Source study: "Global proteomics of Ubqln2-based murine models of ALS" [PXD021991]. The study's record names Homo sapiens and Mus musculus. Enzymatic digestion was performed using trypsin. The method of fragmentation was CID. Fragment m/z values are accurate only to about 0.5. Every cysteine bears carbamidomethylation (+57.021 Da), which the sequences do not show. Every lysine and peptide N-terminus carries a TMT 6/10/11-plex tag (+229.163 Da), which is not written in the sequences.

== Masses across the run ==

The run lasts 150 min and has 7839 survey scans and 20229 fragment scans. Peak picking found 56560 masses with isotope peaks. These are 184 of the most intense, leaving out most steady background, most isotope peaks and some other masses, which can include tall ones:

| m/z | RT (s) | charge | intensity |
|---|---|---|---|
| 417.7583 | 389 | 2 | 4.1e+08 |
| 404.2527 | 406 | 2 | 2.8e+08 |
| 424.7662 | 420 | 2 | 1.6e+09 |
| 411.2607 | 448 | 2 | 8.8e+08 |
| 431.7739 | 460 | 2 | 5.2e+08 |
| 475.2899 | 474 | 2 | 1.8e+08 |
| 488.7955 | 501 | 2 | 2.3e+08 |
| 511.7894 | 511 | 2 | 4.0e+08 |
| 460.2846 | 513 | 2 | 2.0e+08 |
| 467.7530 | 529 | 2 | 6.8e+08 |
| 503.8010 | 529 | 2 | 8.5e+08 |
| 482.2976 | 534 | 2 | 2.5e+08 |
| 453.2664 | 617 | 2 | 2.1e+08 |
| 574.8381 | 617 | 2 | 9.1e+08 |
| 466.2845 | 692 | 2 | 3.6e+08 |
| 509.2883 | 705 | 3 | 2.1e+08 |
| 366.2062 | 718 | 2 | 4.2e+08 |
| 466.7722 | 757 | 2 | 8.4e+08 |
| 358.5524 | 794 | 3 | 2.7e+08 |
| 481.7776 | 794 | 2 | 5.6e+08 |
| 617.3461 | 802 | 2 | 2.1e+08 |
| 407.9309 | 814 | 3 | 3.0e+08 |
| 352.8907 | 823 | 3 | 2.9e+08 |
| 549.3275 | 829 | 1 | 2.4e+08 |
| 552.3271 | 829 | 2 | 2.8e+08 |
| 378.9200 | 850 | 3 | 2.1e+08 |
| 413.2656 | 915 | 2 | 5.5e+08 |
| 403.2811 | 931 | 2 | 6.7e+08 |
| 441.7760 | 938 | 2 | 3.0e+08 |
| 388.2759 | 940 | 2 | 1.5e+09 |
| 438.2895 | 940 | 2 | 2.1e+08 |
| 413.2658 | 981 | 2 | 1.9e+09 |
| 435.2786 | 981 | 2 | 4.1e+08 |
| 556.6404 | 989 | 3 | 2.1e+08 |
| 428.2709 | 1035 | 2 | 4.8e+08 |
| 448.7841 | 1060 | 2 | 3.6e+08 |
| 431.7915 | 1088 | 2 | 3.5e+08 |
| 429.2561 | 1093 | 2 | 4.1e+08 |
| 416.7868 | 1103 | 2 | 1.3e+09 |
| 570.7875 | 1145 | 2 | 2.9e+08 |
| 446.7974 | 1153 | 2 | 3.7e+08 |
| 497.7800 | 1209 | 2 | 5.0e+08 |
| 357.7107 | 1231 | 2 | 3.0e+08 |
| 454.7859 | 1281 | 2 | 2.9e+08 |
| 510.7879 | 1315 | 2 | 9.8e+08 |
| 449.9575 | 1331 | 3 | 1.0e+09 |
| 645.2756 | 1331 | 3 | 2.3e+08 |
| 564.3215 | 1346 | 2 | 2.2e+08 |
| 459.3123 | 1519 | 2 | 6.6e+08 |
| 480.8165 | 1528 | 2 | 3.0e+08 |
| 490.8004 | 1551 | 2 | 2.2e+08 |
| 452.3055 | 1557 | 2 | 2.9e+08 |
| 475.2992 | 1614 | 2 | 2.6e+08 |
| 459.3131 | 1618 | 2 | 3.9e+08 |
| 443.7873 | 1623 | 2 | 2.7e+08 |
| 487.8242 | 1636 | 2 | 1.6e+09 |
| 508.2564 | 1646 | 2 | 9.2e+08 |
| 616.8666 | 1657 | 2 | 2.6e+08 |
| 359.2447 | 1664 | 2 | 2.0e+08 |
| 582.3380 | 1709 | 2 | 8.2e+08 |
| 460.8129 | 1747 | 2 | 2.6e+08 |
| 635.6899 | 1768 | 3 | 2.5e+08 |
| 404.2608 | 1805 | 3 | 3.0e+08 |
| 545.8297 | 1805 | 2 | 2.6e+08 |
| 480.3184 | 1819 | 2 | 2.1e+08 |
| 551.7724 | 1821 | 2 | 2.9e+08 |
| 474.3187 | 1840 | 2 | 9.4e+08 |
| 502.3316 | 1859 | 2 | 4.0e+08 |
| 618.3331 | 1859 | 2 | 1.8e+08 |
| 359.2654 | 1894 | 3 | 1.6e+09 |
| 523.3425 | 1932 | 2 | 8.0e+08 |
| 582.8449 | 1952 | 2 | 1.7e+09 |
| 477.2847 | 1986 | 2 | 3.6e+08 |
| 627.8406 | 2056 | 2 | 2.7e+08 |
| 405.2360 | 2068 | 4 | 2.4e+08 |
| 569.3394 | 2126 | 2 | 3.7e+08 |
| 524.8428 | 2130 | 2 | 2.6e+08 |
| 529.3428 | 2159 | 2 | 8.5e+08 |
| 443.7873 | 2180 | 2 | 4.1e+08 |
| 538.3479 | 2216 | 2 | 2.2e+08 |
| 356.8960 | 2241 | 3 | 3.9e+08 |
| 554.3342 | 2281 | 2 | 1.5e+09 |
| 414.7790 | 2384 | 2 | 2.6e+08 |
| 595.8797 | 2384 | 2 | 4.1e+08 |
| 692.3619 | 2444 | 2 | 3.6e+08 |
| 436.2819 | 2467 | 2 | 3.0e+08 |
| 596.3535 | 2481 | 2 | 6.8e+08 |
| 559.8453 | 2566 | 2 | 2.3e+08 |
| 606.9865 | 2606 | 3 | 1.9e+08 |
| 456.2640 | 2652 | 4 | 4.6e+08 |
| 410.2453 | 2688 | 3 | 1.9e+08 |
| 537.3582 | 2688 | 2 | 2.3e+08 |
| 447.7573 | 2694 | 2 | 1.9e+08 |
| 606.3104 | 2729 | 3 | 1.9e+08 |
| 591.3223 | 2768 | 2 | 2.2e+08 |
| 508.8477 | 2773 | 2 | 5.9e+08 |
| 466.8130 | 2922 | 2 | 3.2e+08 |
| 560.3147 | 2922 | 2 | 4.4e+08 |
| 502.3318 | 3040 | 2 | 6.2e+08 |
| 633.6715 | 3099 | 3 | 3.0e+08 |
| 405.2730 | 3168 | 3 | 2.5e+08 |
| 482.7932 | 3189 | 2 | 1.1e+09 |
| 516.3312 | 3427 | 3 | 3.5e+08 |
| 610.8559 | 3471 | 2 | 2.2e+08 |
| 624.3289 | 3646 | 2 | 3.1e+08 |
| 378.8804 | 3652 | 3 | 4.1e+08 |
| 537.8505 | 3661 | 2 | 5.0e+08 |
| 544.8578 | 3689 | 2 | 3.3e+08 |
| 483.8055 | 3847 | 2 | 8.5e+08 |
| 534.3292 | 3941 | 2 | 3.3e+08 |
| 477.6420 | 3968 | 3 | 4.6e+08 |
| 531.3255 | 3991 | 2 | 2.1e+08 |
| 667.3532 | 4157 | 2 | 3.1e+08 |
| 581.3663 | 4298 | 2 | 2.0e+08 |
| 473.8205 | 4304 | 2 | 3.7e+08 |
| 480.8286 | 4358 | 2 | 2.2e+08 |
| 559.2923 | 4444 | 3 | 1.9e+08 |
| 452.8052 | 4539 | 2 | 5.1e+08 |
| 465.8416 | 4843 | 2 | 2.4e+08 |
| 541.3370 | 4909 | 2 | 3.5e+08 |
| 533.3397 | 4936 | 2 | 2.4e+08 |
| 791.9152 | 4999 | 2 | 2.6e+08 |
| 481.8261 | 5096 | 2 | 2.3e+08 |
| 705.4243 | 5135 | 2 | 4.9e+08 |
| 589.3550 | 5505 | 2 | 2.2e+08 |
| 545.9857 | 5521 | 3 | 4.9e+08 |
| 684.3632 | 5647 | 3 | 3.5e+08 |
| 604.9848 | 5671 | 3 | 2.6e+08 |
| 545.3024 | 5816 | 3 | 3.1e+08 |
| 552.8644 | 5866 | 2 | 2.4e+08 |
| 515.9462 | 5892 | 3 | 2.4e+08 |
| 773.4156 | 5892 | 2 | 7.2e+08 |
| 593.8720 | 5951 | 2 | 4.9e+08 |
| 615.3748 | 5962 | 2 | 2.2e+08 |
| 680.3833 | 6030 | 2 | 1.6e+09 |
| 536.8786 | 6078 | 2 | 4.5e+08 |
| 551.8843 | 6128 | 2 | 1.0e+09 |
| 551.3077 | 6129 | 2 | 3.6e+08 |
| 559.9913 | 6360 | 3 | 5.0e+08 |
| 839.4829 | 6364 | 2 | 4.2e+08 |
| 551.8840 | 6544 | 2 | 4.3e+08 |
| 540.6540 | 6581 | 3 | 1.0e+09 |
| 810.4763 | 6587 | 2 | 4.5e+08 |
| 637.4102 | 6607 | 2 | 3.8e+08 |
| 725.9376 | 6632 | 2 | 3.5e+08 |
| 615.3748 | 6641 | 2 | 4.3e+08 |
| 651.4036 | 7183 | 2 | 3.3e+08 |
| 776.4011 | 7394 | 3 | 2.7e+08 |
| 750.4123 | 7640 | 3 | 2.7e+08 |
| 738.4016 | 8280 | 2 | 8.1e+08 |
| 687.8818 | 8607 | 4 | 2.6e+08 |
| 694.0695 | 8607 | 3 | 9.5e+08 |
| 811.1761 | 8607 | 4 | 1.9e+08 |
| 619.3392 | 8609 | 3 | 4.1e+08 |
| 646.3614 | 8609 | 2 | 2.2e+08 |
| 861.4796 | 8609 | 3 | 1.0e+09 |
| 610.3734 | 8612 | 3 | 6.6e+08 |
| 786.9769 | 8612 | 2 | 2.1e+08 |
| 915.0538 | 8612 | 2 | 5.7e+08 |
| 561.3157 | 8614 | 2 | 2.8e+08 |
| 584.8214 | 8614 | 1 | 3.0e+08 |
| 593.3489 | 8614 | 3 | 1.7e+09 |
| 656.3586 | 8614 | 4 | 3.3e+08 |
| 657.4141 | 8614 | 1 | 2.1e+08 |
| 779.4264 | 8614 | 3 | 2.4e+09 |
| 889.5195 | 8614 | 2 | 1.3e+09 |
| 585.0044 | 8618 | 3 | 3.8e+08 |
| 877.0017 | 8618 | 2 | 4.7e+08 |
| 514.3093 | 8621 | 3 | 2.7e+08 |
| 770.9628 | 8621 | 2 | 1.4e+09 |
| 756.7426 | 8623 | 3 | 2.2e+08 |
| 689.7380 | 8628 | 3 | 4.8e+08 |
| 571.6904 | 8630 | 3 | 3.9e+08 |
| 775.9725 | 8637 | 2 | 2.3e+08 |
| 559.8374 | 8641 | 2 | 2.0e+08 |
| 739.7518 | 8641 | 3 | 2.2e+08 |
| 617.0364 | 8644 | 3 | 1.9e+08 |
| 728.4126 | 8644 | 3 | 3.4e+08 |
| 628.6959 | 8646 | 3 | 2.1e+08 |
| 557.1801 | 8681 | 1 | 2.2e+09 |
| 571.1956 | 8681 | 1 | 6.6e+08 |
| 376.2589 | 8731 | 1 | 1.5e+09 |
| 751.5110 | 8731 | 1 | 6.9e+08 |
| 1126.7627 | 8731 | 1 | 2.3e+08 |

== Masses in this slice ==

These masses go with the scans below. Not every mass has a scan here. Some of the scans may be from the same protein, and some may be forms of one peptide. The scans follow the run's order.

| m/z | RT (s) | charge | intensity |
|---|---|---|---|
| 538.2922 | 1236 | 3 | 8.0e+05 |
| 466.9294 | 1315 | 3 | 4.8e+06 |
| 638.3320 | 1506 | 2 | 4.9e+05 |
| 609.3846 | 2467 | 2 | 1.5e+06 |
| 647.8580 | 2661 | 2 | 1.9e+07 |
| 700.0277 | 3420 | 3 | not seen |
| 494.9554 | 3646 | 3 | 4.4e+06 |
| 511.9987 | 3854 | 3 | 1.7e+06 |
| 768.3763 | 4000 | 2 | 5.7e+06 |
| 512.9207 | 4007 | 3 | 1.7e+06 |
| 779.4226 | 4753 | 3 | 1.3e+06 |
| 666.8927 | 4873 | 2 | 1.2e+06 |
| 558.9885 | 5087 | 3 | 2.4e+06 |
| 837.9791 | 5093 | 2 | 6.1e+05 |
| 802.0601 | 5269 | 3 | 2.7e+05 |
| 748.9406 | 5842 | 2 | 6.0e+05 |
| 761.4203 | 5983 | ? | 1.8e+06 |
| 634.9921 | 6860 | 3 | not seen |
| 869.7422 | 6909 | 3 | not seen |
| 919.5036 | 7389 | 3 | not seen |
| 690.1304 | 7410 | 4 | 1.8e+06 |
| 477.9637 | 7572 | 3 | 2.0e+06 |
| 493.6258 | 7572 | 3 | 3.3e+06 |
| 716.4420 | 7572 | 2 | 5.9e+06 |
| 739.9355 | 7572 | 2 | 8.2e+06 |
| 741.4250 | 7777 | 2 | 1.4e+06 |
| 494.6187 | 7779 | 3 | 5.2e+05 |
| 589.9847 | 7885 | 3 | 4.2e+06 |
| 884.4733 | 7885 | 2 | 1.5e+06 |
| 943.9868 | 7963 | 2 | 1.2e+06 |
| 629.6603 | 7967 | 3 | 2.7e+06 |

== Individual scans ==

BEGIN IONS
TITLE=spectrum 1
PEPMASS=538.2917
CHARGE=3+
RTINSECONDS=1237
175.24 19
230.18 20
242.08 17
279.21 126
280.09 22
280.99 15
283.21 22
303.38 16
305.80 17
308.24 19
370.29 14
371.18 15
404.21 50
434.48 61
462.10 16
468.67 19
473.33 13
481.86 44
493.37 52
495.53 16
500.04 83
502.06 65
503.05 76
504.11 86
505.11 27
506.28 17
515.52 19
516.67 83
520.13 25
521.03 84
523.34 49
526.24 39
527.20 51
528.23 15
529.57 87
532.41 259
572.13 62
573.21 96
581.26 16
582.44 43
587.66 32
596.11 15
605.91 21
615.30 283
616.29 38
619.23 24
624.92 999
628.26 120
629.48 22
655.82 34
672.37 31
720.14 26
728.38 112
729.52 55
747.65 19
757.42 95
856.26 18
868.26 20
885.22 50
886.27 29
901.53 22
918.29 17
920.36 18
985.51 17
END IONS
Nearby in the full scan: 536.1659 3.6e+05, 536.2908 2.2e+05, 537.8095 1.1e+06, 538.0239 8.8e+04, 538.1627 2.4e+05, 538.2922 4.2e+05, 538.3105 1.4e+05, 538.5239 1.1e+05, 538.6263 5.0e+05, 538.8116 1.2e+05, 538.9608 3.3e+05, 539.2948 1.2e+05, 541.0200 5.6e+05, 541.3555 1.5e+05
Potential peptides: {"SQGIIQESHTQR": "99%"}
Interpreted peaks: {"404.21": "y3", "493.37": "b7 2+", "500.04": "y8 2+", "532.41": "precursor-H2O 3+", "615.30": "b4", "616.29": "b4 13C", "628.26": "y5", "655.82": "b10 2+", "728.38": "b5", "729.52": "b5 13C", "757.42": "y6", "885.22": "y7", "886.27": "y7 13C", "985.51": "b7"}

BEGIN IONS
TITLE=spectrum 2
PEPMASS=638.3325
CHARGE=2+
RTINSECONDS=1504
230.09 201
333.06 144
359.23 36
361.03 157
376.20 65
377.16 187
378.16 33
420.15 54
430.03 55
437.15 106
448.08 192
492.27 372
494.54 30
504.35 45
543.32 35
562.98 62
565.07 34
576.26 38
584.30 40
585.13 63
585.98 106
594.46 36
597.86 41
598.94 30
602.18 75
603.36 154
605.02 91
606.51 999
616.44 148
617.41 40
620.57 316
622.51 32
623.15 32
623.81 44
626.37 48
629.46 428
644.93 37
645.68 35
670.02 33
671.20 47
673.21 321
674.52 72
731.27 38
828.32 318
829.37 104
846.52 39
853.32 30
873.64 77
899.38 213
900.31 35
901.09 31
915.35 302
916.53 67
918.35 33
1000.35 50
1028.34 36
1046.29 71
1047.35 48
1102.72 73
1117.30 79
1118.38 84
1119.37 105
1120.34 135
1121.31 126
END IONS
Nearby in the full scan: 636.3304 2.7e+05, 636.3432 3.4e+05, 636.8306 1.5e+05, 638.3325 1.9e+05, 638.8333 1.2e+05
Potential peptides: {"MSPGAPETTR": "99%"}
Interpreted peaks: {"333.06": "a1", "361.03": "b1", "377.16": "y3", "378.16": "y3 13C", "420.15": "a2", "448.08": "b2", "584.30": "b4-H2O", "602.18": "b4", "603.36": "y5", "629.46": "precursor-H2O 2+", "673.21": "b5", "731.27": "y7", "828.32": "y8", "829.37": "y8 13C", "899.38": "b7", "900.31": "b7 13C", "915.35": "y9", "916.53": "y9 13C", "1000.35": "b8"}

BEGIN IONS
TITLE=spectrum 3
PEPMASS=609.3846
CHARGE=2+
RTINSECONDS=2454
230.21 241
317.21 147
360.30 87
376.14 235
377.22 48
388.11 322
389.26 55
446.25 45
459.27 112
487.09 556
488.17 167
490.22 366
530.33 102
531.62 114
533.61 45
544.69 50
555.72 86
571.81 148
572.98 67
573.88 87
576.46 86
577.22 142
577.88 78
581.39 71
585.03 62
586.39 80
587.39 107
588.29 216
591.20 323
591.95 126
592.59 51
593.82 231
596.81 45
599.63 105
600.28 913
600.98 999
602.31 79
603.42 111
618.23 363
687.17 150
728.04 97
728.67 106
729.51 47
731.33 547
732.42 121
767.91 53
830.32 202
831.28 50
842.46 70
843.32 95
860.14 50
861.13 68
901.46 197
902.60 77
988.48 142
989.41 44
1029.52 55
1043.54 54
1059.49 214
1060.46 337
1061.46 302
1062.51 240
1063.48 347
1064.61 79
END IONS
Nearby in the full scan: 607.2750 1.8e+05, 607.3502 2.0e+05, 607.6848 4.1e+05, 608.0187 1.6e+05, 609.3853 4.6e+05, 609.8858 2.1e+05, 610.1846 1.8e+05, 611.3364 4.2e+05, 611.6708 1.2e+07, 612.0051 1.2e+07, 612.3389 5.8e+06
Potential peptides: {"SAVIQNK": "99%"}
Interpreted peaks: {"317.21": "b1", "376.14": "y1", "377.22": "y1 13C", "388.11": "b2", "389.26": "b2 13C", "459.27": "a3", "487.09": "b3", "488.17": "b3 13C", "490.22": "y2", "618.23": "y3", "731.33": "y4", "732.42": "y4 13C", "830.32": "y5", "831.28": "y5 13C", "842.46": "b6", "901.46": "y6", "902.60": "y6 13C"}

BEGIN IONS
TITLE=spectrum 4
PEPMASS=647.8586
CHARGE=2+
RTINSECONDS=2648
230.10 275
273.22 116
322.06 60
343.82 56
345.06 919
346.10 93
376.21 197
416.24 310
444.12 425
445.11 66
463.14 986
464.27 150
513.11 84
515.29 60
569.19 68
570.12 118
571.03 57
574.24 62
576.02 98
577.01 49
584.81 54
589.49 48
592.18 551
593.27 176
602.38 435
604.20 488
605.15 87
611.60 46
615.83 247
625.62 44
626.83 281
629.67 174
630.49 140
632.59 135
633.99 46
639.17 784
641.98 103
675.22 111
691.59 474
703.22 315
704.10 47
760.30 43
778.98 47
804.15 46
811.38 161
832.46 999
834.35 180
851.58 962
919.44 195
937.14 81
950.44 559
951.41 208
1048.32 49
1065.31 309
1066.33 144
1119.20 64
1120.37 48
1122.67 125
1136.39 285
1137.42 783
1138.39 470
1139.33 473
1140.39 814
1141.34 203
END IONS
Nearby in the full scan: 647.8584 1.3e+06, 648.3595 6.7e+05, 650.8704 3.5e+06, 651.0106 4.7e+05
Potential peptides: {"DVCVESK": "99%"}
Interpreted peaks: {"345.06": "b1", "376.21": "y1", "416.24": "a2", "444.12": "b2", "463.14": "y2", "464.27": "y2 13C", "574.24": "y3-H2O", "576.02": "a3", "592.18": "y3", "593.27": "y3 13C", "604.20": "b3", "605.15": "b3 13C", "639.17": "precursor-H2O 2+", "691.59": "y4", "703.22": "b4", "704.10": "b4 13C", "832.46": "b5", "834.35": "y5-NH3", "851.58": "y5", "919.44": "b6", "950.44": "y6", "951.41": "y6 13C"}

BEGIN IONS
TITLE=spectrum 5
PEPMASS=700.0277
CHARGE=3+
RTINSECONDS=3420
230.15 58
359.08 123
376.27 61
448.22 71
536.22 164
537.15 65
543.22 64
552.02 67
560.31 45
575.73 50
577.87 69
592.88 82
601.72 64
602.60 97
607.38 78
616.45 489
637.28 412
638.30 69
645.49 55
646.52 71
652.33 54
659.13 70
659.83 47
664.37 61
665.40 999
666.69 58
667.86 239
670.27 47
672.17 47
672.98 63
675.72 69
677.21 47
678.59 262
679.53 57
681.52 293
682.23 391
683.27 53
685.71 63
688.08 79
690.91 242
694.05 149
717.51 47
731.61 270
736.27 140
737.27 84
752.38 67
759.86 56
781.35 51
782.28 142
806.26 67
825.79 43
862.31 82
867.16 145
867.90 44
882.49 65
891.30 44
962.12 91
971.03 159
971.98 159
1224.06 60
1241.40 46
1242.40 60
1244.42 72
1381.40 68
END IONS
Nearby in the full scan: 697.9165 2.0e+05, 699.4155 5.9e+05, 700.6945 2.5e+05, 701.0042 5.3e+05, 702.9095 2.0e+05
Potential peptides: {"SREDIQGSEMVTCK": "99%"}
Interpreted peaks: {"359.08": "b4 2+ or y1-NH3", "376.27": "y1", "536.22": "y2", "537.15": "y2 13C", "616.45": "b9 2+", "637.28": "y3", "638.30": "y3 13C", "682.23": "b10 2+", "694.05": "precursor-H2O 3+", "731.61": "b11 2+", "736.27": "y4", "737.27": "y4 13C", "782.28": "b12 2+", "862.31": "b13 2+", "867.16": "y5", "891.30": "y13 2+"}

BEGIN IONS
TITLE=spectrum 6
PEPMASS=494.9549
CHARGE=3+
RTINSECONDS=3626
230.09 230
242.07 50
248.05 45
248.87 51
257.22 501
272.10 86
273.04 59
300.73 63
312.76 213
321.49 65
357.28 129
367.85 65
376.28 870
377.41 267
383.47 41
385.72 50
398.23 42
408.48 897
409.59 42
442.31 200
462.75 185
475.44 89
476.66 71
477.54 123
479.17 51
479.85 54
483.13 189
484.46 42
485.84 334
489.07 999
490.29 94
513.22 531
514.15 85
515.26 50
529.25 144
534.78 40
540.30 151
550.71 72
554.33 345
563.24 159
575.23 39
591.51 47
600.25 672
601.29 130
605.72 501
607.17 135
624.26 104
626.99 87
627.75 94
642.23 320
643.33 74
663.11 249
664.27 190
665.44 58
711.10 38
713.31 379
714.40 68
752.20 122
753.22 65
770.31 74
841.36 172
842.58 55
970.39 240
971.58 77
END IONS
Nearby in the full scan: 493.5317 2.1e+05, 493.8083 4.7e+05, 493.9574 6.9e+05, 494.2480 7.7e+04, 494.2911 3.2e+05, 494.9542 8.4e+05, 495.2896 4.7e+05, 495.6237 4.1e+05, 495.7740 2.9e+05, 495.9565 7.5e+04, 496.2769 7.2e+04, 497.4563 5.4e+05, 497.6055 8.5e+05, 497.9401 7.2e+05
Potential peptides: {"PAMALQEHK": "99%"}
Interpreted peaks: {"257.22": "y2 2+", "300.73": "b4 2+", "357.28": "b5 2+", "376.28": "y1", "377.41": "y1 13C", "385.72": "y4 2+", "398.23": "b2", "442.31": "y5 2+", "477.54": "y6 2+", "485.84": "b7 2+", "489.07": "precursor-H2O 3+", "513.22": "y2", "514.15": "y2 13C", "529.25": "b3", "554.33": "b8 2+", "600.25": "b4", "601.29": "b4 13C", "624.26": "y3-H2O", "642.23": "y3", "643.33": "y3 13C", "713.31": "b5", "714.40": "b5 13C", "770.31": "y4", "841.36": "b6", "970.39": "b7", "971.58": "b7 13C"}

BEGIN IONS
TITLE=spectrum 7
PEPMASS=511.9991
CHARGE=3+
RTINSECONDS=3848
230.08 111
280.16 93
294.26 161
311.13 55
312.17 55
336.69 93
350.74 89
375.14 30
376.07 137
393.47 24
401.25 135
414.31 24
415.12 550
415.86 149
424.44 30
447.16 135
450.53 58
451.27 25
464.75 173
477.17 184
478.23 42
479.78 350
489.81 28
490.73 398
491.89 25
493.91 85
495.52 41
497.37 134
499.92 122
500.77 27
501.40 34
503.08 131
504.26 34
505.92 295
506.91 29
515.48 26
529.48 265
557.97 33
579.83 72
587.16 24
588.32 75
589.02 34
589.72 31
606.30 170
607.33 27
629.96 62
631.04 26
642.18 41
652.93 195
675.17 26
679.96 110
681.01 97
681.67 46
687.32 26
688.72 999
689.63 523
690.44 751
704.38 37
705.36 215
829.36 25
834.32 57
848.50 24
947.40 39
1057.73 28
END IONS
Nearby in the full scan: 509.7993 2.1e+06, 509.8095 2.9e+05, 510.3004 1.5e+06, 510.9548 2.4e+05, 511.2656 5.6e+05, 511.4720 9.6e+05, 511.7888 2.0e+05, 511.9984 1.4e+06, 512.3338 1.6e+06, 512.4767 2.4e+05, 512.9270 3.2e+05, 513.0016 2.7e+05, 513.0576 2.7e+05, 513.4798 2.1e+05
Potential peptides: {"KIEVETK": "98%"}
Interpreted peaks: {"294.26": "b1 2+", "350.74": "b2 2+", "376.07": "y1", "415.12": "b3 2+", "464.75": "b4 2+", "477.17": "y2", "478.23": "y2 13C", "505.92": "precursor-H2O 3+", "529.48": "b5 2+", "579.83": "b6 2+", "588.32": "y3-H2O", "606.30": "y3", "607.33": "y3 13C", "705.36": "y4", "829.36": "b3", "834.32": "y5", "947.40": "y6", "1057.73": "b5"}

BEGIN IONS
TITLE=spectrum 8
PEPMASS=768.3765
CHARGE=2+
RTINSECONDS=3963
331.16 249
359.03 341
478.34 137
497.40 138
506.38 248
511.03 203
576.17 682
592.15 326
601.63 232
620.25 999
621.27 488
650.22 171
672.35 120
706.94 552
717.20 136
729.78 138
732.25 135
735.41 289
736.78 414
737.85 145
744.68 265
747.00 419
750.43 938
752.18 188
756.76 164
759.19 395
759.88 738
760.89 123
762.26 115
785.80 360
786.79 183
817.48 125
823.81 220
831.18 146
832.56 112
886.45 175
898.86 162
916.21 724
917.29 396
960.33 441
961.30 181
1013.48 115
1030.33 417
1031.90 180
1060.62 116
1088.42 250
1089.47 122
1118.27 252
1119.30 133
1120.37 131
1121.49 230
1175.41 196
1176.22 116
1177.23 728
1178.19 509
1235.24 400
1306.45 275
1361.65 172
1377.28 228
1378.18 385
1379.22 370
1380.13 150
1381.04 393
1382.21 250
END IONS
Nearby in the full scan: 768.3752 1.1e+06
Potential peptides: {"EFNPNEQSWR": "99%"}
Interpreted peaks: {"331.16": "a1", "359.03": "b1", "576.17": "y4", "592.15": "a3", "620.25": "b3", "621.27": "b3 13C", "717.20": "b4", "759.19": "precursor-H2O 2+", "831.18": "b5", "916.21": "y7", "917.29": "y7 13C", "960.33": "b6", "961.30": "b6 13C", "1030.33": "y8", "1088.42": "b7", "1089.47": "b7 13C", "1175.41": "b8", "1176.22": "b8 13C", "1177.23": "y9", "1178.19": "y9 13C", "1361.65": "b9"}

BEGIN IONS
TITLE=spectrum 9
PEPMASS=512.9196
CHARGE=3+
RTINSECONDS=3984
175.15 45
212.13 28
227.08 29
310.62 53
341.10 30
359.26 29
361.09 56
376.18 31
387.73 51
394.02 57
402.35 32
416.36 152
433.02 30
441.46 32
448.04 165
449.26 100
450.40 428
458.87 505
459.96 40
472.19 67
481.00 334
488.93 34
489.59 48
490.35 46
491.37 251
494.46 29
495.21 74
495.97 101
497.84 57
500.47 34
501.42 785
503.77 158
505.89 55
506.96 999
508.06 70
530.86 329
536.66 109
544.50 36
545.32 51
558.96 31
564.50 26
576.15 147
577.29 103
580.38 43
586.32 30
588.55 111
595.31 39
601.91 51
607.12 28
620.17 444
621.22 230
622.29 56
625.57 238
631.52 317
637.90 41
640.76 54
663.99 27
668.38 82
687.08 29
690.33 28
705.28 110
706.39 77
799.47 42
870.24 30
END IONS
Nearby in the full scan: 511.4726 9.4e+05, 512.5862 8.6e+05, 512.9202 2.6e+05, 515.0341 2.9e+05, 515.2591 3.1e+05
Potential peptides: {"EFNPNEQSWR as its M+1 isotope": "98%"}
Interpreted peaks: {"175.15": "y1", "361.09": "y2", "416.36": "b5 2+", "448.04": "y3", "458.87": "y7 2+", "481.00": "b6 2+", "576.15": "y4", "588.55": "b8 2+", "620.17": "b3", "621.22": "b3 13C", "705.28": "y5"}

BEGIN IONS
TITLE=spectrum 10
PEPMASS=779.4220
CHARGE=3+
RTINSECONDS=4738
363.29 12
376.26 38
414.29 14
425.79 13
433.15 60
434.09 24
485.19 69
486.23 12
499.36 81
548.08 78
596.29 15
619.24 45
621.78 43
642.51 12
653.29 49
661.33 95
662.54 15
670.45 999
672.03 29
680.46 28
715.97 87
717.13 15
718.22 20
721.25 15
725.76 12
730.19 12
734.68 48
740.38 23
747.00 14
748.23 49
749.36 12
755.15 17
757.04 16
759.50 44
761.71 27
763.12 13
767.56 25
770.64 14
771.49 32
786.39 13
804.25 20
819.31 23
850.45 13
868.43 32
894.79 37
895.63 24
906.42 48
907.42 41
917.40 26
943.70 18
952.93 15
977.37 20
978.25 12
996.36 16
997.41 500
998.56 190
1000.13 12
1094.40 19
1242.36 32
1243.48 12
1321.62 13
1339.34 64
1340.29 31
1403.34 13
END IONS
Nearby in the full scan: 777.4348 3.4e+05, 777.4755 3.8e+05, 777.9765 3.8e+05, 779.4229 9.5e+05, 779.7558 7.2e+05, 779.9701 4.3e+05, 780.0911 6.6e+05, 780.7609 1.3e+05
Potential peptides: {"ALAPASQEPPPAASAEADGK": "99%"}
Interpreted peaks: {"376.26": "y1", "433.15": "y2", "434.09": "y2 13C", "485.19": "b3", "486.23": "b3 13C", "499.36": "b8 2+", "619.24": "y4", "621.78": "y11 2+", "653.29": "b5", "661.33": "y12-H2O 2+", "670.45": "y12 2+", "680.46": "b12 2+", "715.97": "b13 2+", "734.68": "y13 2+", "740.38": "b6", "748.23": "y5", "749.36": "y5 13C", "759.50": "b14 2+", "819.31": "y6", "868.43": "b7", "894.79": "b17 2+", "906.42": "y7", "917.40": "y17-H2O 2+", "977.37": "y8", "978.25": "y8 13C", "997.41": "b8", "998.56": "b8 13C"}

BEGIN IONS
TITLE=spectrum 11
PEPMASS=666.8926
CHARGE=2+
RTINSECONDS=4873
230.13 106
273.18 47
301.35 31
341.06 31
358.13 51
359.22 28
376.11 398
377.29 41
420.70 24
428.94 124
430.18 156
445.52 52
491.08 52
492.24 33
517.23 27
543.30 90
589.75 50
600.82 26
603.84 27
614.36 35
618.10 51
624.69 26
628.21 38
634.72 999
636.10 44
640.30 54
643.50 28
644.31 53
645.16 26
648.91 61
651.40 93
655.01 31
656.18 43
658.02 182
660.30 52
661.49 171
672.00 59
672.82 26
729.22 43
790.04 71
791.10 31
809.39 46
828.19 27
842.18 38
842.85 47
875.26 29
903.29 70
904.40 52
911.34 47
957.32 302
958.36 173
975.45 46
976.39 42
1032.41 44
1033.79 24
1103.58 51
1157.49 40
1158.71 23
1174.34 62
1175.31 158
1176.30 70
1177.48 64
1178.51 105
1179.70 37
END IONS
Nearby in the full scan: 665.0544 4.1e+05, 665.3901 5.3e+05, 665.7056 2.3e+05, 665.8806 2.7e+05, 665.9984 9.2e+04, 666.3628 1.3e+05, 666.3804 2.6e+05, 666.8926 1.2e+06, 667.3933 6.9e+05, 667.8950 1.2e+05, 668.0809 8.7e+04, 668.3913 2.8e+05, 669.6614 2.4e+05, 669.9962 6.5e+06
Potential peptides: {"AELEGLDK": "99%"}
Interpreted peaks: {"273.18": "a1", "358.13": "y1-H2O", "376.11": "y1", "377.29": "y1 13C", "430.18": "b2", "491.08": "y2", "543.30": "b3", "658.02": "precursor-H2O 2+", "661.49": "y4", "729.22": "b5", "842.18": "b6", "903.29": "y6", "904.40": "y6 13C", "957.32": "b7", "958.36": "b7 13C", "1032.41": "y7"}

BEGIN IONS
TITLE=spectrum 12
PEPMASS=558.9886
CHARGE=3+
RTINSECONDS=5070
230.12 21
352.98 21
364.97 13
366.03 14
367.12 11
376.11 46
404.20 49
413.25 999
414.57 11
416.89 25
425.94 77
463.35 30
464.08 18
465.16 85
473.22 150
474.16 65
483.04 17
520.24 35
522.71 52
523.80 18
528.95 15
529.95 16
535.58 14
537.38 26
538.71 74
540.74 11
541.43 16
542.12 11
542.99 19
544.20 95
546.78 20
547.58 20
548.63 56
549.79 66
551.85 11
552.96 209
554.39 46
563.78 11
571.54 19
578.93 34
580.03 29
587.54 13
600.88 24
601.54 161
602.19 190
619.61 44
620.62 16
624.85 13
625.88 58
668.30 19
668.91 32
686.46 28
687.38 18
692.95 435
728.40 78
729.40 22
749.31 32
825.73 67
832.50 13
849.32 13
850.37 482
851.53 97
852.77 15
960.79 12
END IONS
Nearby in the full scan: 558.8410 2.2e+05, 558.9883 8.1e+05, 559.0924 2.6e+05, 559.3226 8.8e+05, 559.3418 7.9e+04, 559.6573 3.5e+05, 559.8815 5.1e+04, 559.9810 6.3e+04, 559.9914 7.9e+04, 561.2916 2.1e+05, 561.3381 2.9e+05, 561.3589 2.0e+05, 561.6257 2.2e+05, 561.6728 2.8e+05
Potential peptides: {"SSITMTPPASPK": "99%"}
Interpreted peaks: {"404.20": "b2", "413.25": "y6 2+", "465.16": "b7-H2O 2+", "473.22": "y2", "520.24": "y8-H2O 2+", "522.71": "b8 2+", "552.96": "precursor-H2O 3+", "602.19": "b10 2+", "728.40": "y5", "729.40": "y5 13C", "749.31": "b5", "850.37": "b6", "851.53": "b6 13C"}

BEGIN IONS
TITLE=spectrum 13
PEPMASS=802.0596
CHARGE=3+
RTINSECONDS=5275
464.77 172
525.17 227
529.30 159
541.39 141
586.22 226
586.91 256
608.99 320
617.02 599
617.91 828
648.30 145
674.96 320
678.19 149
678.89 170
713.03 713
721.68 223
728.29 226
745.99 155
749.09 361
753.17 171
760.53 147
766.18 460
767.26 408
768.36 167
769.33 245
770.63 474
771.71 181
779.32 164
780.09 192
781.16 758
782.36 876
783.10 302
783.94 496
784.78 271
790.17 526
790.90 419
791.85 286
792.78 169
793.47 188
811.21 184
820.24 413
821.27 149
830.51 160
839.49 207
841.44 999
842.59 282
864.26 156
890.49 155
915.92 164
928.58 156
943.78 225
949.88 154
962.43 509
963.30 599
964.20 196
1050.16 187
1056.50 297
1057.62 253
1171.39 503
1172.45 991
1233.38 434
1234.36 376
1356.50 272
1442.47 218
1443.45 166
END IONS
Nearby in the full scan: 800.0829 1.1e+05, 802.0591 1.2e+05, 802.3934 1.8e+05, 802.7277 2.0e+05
Potential peptides: {"LGNDVISQDPSSPVSCNTER": "90%"}
Interpreted peaks: {"525.17": "y9 2+", "617.02": "y11 2+", "674.96": "y12 2+", "678.19": "b11 2+", "713.03": "b12-H2O 2+", "721.68": "b12 2+", "728.29": "b5", "766.18": "y6", "770.63": "b13 2+", "782.36": "y14 2+", "820.24": "b14 2+", "841.44": "b6", "842.59": "b6 13C", "928.58": "b7", "943.78": "b16 2+", "962.43": "y8", "1056.50": "b8", "1057.62": "b8 13C", "1171.39": "b9", "1233.38": "y11", "1234.36": "y11 13C", "1442.47": "b12", "1443.45": "b12 13C"}

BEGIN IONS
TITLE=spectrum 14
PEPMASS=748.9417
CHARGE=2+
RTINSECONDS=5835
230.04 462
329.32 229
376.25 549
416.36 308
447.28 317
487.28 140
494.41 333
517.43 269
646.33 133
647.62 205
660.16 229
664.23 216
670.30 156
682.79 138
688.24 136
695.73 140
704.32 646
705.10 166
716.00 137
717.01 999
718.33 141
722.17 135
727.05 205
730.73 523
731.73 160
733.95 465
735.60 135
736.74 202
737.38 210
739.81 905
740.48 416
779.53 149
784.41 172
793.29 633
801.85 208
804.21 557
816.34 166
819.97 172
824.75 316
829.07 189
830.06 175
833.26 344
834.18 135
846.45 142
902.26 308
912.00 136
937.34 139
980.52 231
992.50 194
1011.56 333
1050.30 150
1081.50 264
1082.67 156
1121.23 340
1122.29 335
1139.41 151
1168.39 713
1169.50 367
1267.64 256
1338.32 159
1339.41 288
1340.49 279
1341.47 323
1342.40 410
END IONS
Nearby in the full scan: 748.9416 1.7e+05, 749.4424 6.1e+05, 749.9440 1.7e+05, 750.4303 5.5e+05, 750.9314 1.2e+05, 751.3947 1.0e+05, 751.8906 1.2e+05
Potential peptides: {"VSTFEGSLAK": "99%"}
Interpreted peaks: {"329.32": "b1", "376.25": "y1", "416.36": "b2", "447.28": "y2", "517.43": "b3", "646.33": "b4-H2O", "664.23": "b4", "704.32": "y5", "739.81": "precursor-H2O 2+", "793.29": "b5", "816.34": "y6-NH3", "833.26": "y6", "834.18": "y6 13C", "937.34": "b7", "980.52": "y7", "1050.30": "b8", "1081.50": "y8", "1082.67": "y8 13C", "1168.39": "y9", "1169.50": "y9 13C"}

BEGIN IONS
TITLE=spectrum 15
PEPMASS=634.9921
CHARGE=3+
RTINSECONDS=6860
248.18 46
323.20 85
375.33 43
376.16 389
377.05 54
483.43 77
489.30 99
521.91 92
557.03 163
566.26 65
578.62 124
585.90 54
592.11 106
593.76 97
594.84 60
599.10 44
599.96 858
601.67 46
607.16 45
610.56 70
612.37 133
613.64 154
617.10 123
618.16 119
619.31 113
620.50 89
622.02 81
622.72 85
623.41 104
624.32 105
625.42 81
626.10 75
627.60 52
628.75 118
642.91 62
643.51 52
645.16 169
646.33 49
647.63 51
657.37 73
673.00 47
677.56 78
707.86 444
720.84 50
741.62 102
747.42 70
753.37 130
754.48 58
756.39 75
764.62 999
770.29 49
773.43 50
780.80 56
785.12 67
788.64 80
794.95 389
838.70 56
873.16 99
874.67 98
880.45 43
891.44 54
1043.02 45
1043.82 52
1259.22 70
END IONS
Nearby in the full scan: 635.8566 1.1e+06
Potential peptides: {"EM[+15.9949]ENMYIEELK": "50%", "EMENM[+15.9949]YIEELK": "50%"}
Positional isomers that this scan does not fully resolve.
Interpreted peaks (first sequence): {"376.16": "y1", "377.05": "y1 13C", "489.30": "y2", "578.62": "b7 2+", "607.16": "a3", "617.10": "b3-H2O", "707.86": "b9 2+", "747.42": "y4", "764.62": "b10 2+", "880.45": "b5"}

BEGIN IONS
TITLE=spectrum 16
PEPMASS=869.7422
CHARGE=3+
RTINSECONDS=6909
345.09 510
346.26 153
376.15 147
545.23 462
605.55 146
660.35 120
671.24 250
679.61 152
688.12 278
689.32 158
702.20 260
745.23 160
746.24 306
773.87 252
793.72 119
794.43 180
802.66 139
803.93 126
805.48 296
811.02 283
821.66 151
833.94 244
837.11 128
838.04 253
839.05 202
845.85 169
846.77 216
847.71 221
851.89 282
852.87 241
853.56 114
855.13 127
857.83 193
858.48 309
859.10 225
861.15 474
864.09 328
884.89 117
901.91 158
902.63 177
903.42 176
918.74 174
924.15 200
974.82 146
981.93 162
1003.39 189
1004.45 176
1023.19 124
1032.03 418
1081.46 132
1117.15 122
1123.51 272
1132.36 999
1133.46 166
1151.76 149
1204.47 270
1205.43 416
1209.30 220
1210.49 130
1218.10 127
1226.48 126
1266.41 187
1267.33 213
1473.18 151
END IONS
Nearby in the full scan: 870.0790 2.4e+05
Potential peptides: {"N[+0.9840]SCIVCNMGHSNTEIDVASLR": "95%"}
Interpreted peaks: {"345.09": "b1", "545.23": "y5", "660.35": "y6", "671.24": "y12 2+", "702.20": "b10 2+", "746.24": "b11 2+", "802.66": "b12 2+", "853.56": "b13 2+", "864.09": "precursor-H2O 3+", "902.63": "y16 2+ or y8", "974.82": "b15 2+", "1003.39": "y9", "1032.03": "b16 2+", "1081.46": "b17 2+", "1117.15": "b18 2+", "1132.36": "y20 2+", "1204.47": "y11", "1209.30": "b8", "1210.49": "b8 13C", "1266.41": "b9"}

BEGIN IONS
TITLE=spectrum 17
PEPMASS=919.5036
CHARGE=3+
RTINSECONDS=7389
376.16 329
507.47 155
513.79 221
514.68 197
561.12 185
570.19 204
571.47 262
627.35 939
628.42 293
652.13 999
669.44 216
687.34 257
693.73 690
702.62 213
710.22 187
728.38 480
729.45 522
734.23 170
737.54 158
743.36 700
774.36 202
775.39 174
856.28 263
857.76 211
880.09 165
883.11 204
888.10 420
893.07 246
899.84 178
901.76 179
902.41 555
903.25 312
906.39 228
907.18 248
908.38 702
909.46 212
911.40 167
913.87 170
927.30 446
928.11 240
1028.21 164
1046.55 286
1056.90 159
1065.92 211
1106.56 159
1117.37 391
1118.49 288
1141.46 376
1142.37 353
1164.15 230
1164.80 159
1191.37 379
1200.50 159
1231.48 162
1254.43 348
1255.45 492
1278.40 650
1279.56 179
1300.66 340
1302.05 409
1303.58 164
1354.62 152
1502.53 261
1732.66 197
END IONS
Potential peptides: {"SLGSLSQGSANATVLDVAQTGGHK": "99%"}
Interpreted peaks: {"376.16": "y1", "513.79": "y8 2+", "570.19": "y3", "627.35": "y4", "628.42": "y4 13C", "652.13": "b12 2+", "687.34": "b5", "702.62": "b13 2+", "710.22": "y5-H2O", "728.38": "y5", "774.36": "b6", "856.28": "y6", "899.84": "y16 2+", "902.41": "b7", "903.25": "b7 13C", "906.39": "b17-H2O 2+", "927.30": "y7", "1046.55": "b9", "1065.92": "b20 2+", "1117.37": "b10", "1118.49": "b10 13C", "1141.46": "y9", "1164.15": "y22 2+", "1191.37": "b23 2+", "1231.48": "b11", "1254.43": "y10", "1502.53": "b14"}

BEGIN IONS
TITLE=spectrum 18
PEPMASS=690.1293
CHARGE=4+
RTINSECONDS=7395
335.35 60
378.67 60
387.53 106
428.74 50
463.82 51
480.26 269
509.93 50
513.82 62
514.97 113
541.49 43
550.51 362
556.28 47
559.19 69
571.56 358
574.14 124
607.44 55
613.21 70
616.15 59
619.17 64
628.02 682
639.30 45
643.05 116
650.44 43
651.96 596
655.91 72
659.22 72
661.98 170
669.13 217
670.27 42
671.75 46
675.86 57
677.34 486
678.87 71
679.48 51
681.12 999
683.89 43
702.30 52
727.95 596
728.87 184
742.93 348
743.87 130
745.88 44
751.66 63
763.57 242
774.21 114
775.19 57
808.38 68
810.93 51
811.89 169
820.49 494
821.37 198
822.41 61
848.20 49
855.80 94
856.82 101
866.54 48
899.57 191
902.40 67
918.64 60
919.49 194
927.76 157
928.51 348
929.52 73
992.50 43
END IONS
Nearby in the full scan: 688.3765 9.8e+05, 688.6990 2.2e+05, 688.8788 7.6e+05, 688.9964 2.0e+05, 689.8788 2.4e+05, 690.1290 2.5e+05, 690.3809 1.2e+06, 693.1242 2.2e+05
Potential peptides: {"SLGSLSQGSANATVLDVAQTGGHK as its M+1 isotope": "99%"}
Interpreted peaks: {"387.53": "b6 2+", "480.26": "b8 2+", "574.14": "b4", "628.02": "y10 2+", "651.96": "b12 2+", "669.13": "b5-H2O", "670.27": "b5-H2O 13C", "677.34": "y11 2+", "727.95": "y12 2+", "742.93": "b14-H2O 2+", "763.57": "y13 2+", "774.21": "b6", "775.19": "b6 13C", "820.49": "y14 2+", "855.80": "y15 2+", "856.82": "b16-H2O 2+", "899.57": "y16 2+", "902.40": "b7", "927.76": "y17 2+"}

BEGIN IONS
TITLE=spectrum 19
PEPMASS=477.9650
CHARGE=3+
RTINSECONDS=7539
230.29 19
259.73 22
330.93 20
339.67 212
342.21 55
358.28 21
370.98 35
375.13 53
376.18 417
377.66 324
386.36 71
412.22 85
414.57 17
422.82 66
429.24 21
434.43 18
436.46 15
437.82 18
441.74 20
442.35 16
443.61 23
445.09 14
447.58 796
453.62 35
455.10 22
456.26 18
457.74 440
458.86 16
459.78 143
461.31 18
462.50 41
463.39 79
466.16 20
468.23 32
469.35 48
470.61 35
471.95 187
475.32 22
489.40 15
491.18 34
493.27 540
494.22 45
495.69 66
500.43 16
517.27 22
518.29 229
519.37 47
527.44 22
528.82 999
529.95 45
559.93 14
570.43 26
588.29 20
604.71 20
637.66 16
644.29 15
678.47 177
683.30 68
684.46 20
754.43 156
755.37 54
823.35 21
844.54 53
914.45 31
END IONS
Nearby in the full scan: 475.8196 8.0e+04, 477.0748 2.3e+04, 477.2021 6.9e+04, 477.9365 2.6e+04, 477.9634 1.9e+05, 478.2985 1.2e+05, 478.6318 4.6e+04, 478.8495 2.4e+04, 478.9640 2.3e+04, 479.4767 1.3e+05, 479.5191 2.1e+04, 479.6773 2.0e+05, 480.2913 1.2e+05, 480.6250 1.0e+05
Potential peptides: {"LLNIACAAK": "99%"}
Interpreted peaks: {"339.67": "y4 2+", "342.21": "b4 2+", "358.28": "y1-H2O", "375.13": "y5 2+", "376.18": "y1", "377.66": "b5 2+", "429.24": "y2-H2O", "447.58": "y2", "457.74": "b6 2+", "471.95": "precursor-H2O 3+", "493.27": "b7 2+", "518.29": "y3", "519.37": "y3 13C", "528.82": "b8 2+", "570.43": "b3", "678.47": "y4", "683.30": "b4", "684.46": "b4 13C", "754.43": "b5", "755.37": "b5 13C", "914.45": "b6"}

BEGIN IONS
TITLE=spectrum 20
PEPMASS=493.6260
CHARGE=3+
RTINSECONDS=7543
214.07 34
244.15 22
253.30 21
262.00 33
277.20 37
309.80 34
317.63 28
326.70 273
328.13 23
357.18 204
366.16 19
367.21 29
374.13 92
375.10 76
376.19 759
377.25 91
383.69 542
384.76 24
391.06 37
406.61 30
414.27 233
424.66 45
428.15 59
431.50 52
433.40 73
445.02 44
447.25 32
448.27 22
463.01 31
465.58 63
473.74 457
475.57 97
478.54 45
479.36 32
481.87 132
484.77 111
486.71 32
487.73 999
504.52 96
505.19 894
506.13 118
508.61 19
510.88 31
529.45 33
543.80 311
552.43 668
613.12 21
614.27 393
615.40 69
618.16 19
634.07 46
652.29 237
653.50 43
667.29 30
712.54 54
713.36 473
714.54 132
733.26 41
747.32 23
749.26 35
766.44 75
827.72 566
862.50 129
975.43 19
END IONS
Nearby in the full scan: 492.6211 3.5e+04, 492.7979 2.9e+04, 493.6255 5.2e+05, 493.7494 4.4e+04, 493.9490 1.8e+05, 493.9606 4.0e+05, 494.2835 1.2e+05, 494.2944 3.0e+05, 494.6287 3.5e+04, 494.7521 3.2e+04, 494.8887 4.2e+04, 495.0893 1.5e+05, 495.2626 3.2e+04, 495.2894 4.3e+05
Potential peptides: {"VDGLVNFEK": "99%"}
Interpreted peaks: {"326.70": "y3 2+", "357.18": "b5 2+", "376.19": "y1", "377.25": "y1 13C", "383.69": "y4 2+", "414.27": "b6 2+", "433.40": "y5 2+", "505.19": "y2", "506.13": "y2 13C", "552.43": "b8 2+", "614.27": "b4", "615.40": "b4 13C", "652.29": "y3", "713.36": "b5", "714.54": "b5 13C", "766.44": "y4"}

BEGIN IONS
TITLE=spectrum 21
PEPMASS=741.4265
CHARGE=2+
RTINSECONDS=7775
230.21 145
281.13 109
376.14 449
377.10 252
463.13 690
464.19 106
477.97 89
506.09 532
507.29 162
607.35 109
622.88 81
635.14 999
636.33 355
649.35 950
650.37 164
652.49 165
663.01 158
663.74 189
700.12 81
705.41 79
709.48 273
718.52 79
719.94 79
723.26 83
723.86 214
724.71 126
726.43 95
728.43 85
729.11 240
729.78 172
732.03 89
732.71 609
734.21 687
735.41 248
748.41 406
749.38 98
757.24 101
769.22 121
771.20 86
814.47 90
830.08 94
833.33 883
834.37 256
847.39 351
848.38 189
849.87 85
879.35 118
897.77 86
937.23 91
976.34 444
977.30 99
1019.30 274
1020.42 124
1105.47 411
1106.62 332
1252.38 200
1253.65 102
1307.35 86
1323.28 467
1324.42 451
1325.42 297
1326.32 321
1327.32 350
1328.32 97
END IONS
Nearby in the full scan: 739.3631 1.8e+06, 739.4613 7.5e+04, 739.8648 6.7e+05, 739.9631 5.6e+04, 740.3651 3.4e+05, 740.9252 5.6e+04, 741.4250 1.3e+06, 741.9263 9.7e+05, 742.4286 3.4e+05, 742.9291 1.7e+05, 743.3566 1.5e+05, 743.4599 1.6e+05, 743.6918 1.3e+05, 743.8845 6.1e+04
Potential peptides: {"FEEVVWSK": "99%"}
Interpreted peaks: {"376.14": "y1", "377.10": "b1", "463.13": "y2", "464.19": "y2 13C", "506.09": "b2", "635.14": "b3", "636.33": "b3 13C", "649.35": "y3", "650.37": "y3 13C", "732.71": "precursor-H2O 2+", "734.21": "b4", "735.41": "b4 13C", "748.41": "y4", "749.38": "y4 13C", "833.33": "b5", "834.37": "b5 13C", "847.39": "y5", "848.38": "y5 13C", "976.34": "y6", "977.30": "y6 13C", "1019.30": "b6", "1020.42": "b6 13C", "1105.47": "y7", "1106.62": "y7 13C"}

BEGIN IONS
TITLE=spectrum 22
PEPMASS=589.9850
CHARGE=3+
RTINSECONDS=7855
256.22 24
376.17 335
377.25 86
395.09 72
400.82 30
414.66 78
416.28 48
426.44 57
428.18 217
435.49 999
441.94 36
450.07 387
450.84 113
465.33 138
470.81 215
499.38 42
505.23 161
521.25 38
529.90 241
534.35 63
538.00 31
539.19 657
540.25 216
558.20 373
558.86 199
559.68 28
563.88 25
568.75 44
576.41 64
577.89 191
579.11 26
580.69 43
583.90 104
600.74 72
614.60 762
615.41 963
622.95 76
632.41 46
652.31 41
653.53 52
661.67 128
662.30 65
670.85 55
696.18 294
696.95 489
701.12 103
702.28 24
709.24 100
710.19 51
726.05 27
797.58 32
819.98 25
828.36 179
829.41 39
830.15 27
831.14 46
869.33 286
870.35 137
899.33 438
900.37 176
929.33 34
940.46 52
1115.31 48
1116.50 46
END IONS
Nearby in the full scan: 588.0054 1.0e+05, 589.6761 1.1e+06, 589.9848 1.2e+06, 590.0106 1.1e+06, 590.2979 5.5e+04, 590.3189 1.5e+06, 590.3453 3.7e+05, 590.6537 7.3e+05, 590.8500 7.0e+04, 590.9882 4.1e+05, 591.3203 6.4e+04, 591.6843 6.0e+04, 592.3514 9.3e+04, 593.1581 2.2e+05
Potential peptides: {"FQPPEAPASWPGVR": "99%"}
Interpreted peaks: {"428.18": "y4", "435.49": "y8 2+", "470.81": "y9 2+", "505.23": "b2", "534.35": "b8 2+", "568.75": "b9-H2O 2+", "577.89": "b9 2+", "632.41": "y12 2+", "661.67": "b10-H2O 2+", "670.85": "b10 2+", "696.18": "y13 2+", "828.36": "b5", "829.41": "b5 13C", "869.33": "y8", "870.35": "y8 13C", "899.33": "b6", "900.37": "b6 13C", "940.46": "y9"}

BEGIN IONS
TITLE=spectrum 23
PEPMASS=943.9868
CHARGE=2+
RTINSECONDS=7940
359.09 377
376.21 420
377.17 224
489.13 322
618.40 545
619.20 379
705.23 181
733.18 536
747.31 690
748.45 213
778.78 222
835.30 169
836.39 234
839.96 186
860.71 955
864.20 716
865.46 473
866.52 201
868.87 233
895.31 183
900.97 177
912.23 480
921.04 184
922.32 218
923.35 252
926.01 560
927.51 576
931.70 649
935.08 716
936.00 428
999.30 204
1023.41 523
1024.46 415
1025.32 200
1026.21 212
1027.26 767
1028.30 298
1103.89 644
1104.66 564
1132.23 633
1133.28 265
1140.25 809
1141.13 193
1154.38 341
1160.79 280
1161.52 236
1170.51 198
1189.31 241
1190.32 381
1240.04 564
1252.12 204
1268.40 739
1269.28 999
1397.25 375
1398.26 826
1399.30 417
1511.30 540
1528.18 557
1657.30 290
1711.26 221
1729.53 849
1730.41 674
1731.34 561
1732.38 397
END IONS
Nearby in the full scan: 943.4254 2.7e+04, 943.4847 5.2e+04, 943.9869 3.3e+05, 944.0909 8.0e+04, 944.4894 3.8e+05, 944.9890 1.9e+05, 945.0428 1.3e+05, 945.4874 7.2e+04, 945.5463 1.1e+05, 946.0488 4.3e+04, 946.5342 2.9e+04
Potential peptides: {"EMENMYIEELK": "99%"}
Interpreted peaks: {"359.09": "b1", "376.21": "y1", "489.13": "y2", "618.40": "y3", "705.23": "a4", "733.18": "b4", "747.31": "y4", "748.45": "y4 13C", "864.20": "b5", "935.08": "precursor-H2O 2+", "999.30": "a6", "1023.41": "y6", "1024.46": "y6 13C", "1027.26": "b6", "1028.30": "b6 13C", "1140.25": "b7", "1141.13": "b7 13C", "1154.38": "y7", "1268.40": "y8", "1269.28": "b8", "1398.26": "b9", "1399.30": "b9 13C"}

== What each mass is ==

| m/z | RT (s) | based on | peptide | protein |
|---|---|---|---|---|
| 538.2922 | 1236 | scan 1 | SQGIIQESHTQR | Syne1 |
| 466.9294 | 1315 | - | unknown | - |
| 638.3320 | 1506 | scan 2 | MSPGAPETTR | Frmpd3 |
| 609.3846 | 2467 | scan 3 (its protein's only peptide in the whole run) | SAVIQNK | Bbs5 (rests on one peptide) |
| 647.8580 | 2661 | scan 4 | DVCVESK | Ank3 |
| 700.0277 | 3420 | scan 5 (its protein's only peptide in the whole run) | SREDIQGSEMVTCK | Gan (rests on one peptide) |
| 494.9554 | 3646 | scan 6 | PAMALQEHK | Ank3 |
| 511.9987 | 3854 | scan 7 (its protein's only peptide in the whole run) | KIEVETK | Ascc1 (rests on one peptide) |
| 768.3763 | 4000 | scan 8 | EFNPNEQSWR | Dnaja4 |
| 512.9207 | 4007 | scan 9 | EFNPNEQSWR as its M+1 isotope | Dnaja4 |
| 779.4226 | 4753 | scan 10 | ALAPASQEPPPAASAEADGK | Dnm1l |
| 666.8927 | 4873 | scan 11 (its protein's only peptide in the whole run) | AELEGLDK | Mrtfa (rests on one peptide) |
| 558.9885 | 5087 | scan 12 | SSITMTPPASPK | Ank3 |
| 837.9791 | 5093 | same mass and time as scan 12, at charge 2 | SSITMTPPASPK | Ank3 |
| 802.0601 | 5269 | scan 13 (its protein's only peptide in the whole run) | LGNDVISQDPSSPVSCNTER | Carmil1 (rests on one peptide) |
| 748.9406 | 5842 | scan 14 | VSTFEGSLAK | Frmpd3 |
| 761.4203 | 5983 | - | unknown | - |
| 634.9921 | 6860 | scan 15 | EM[+15.9949]ENMYIEELK (site uncertain) | Cadps |
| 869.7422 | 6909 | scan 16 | N[+0.9840]SCIVCNMGHSNTEIDVASLR | Ahcyl2 |
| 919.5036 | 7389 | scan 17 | SLGSLSQGSANATVLDVAQTGGHK | Rapgef2 |
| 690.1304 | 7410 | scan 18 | SLGSLSQGSANATVLDVAQTGGHK as its M+1 isotope | Rapgef2 |
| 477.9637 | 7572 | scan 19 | LLNIACAAK | Rapgef2 (or a close relative) |
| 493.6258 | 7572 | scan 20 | VDGLVNFEK | Rapgef2 (or a close relative) |
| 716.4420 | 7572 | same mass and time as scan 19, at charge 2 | LLNIACAAK | Rapgef2 (or a close relative) |
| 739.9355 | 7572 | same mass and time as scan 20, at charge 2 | VDGLVNFEK | Rapgef2 (or a close relative) |
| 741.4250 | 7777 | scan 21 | FEEVVWSK | Nlgn2 |
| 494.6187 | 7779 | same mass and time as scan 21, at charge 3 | FEEVVWSK | Nlgn2 |
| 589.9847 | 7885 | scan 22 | FQPPEAPASWPGVR | Nlgn2 |
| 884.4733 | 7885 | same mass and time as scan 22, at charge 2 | FQPPEAPASWPGVR | Nlgn2 |
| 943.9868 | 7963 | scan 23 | EMENMYIEELK | Cadps |
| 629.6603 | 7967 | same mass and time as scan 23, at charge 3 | EMENMYIEELK | Cadps |

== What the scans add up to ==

- Scans 2 and 14: 2 peptides of Frmpd3 (Frmpd3, A0A3G0YW97). These scans cover residues 1021-1030 and 1574-1583 of its 1777 residues.
- Scans 4, 6 and 12: 3 peptides of 480-kDa ankyrinG (Ank3, W6PPR4). These scans cover residues 1636-1647, 1964-1970 and 2060-2068 of its 4332 residues.
- Scans 17, 18, 19 and 20: 3 peptides of Rap guanine nucleotide exchange factor 2 (Rapgef2, Q8CHG7). These scans cover residues 372-380, 888-896 and 930-953 of its 1496 residues. 2 of the peptides could also come from a close relative.
- Scans 21 and 22: 2 peptides of Neuroligin-2 (Nlgn2, Q69ZK9). These scans cover residues 84-97 and 565-572 of its 836 residues.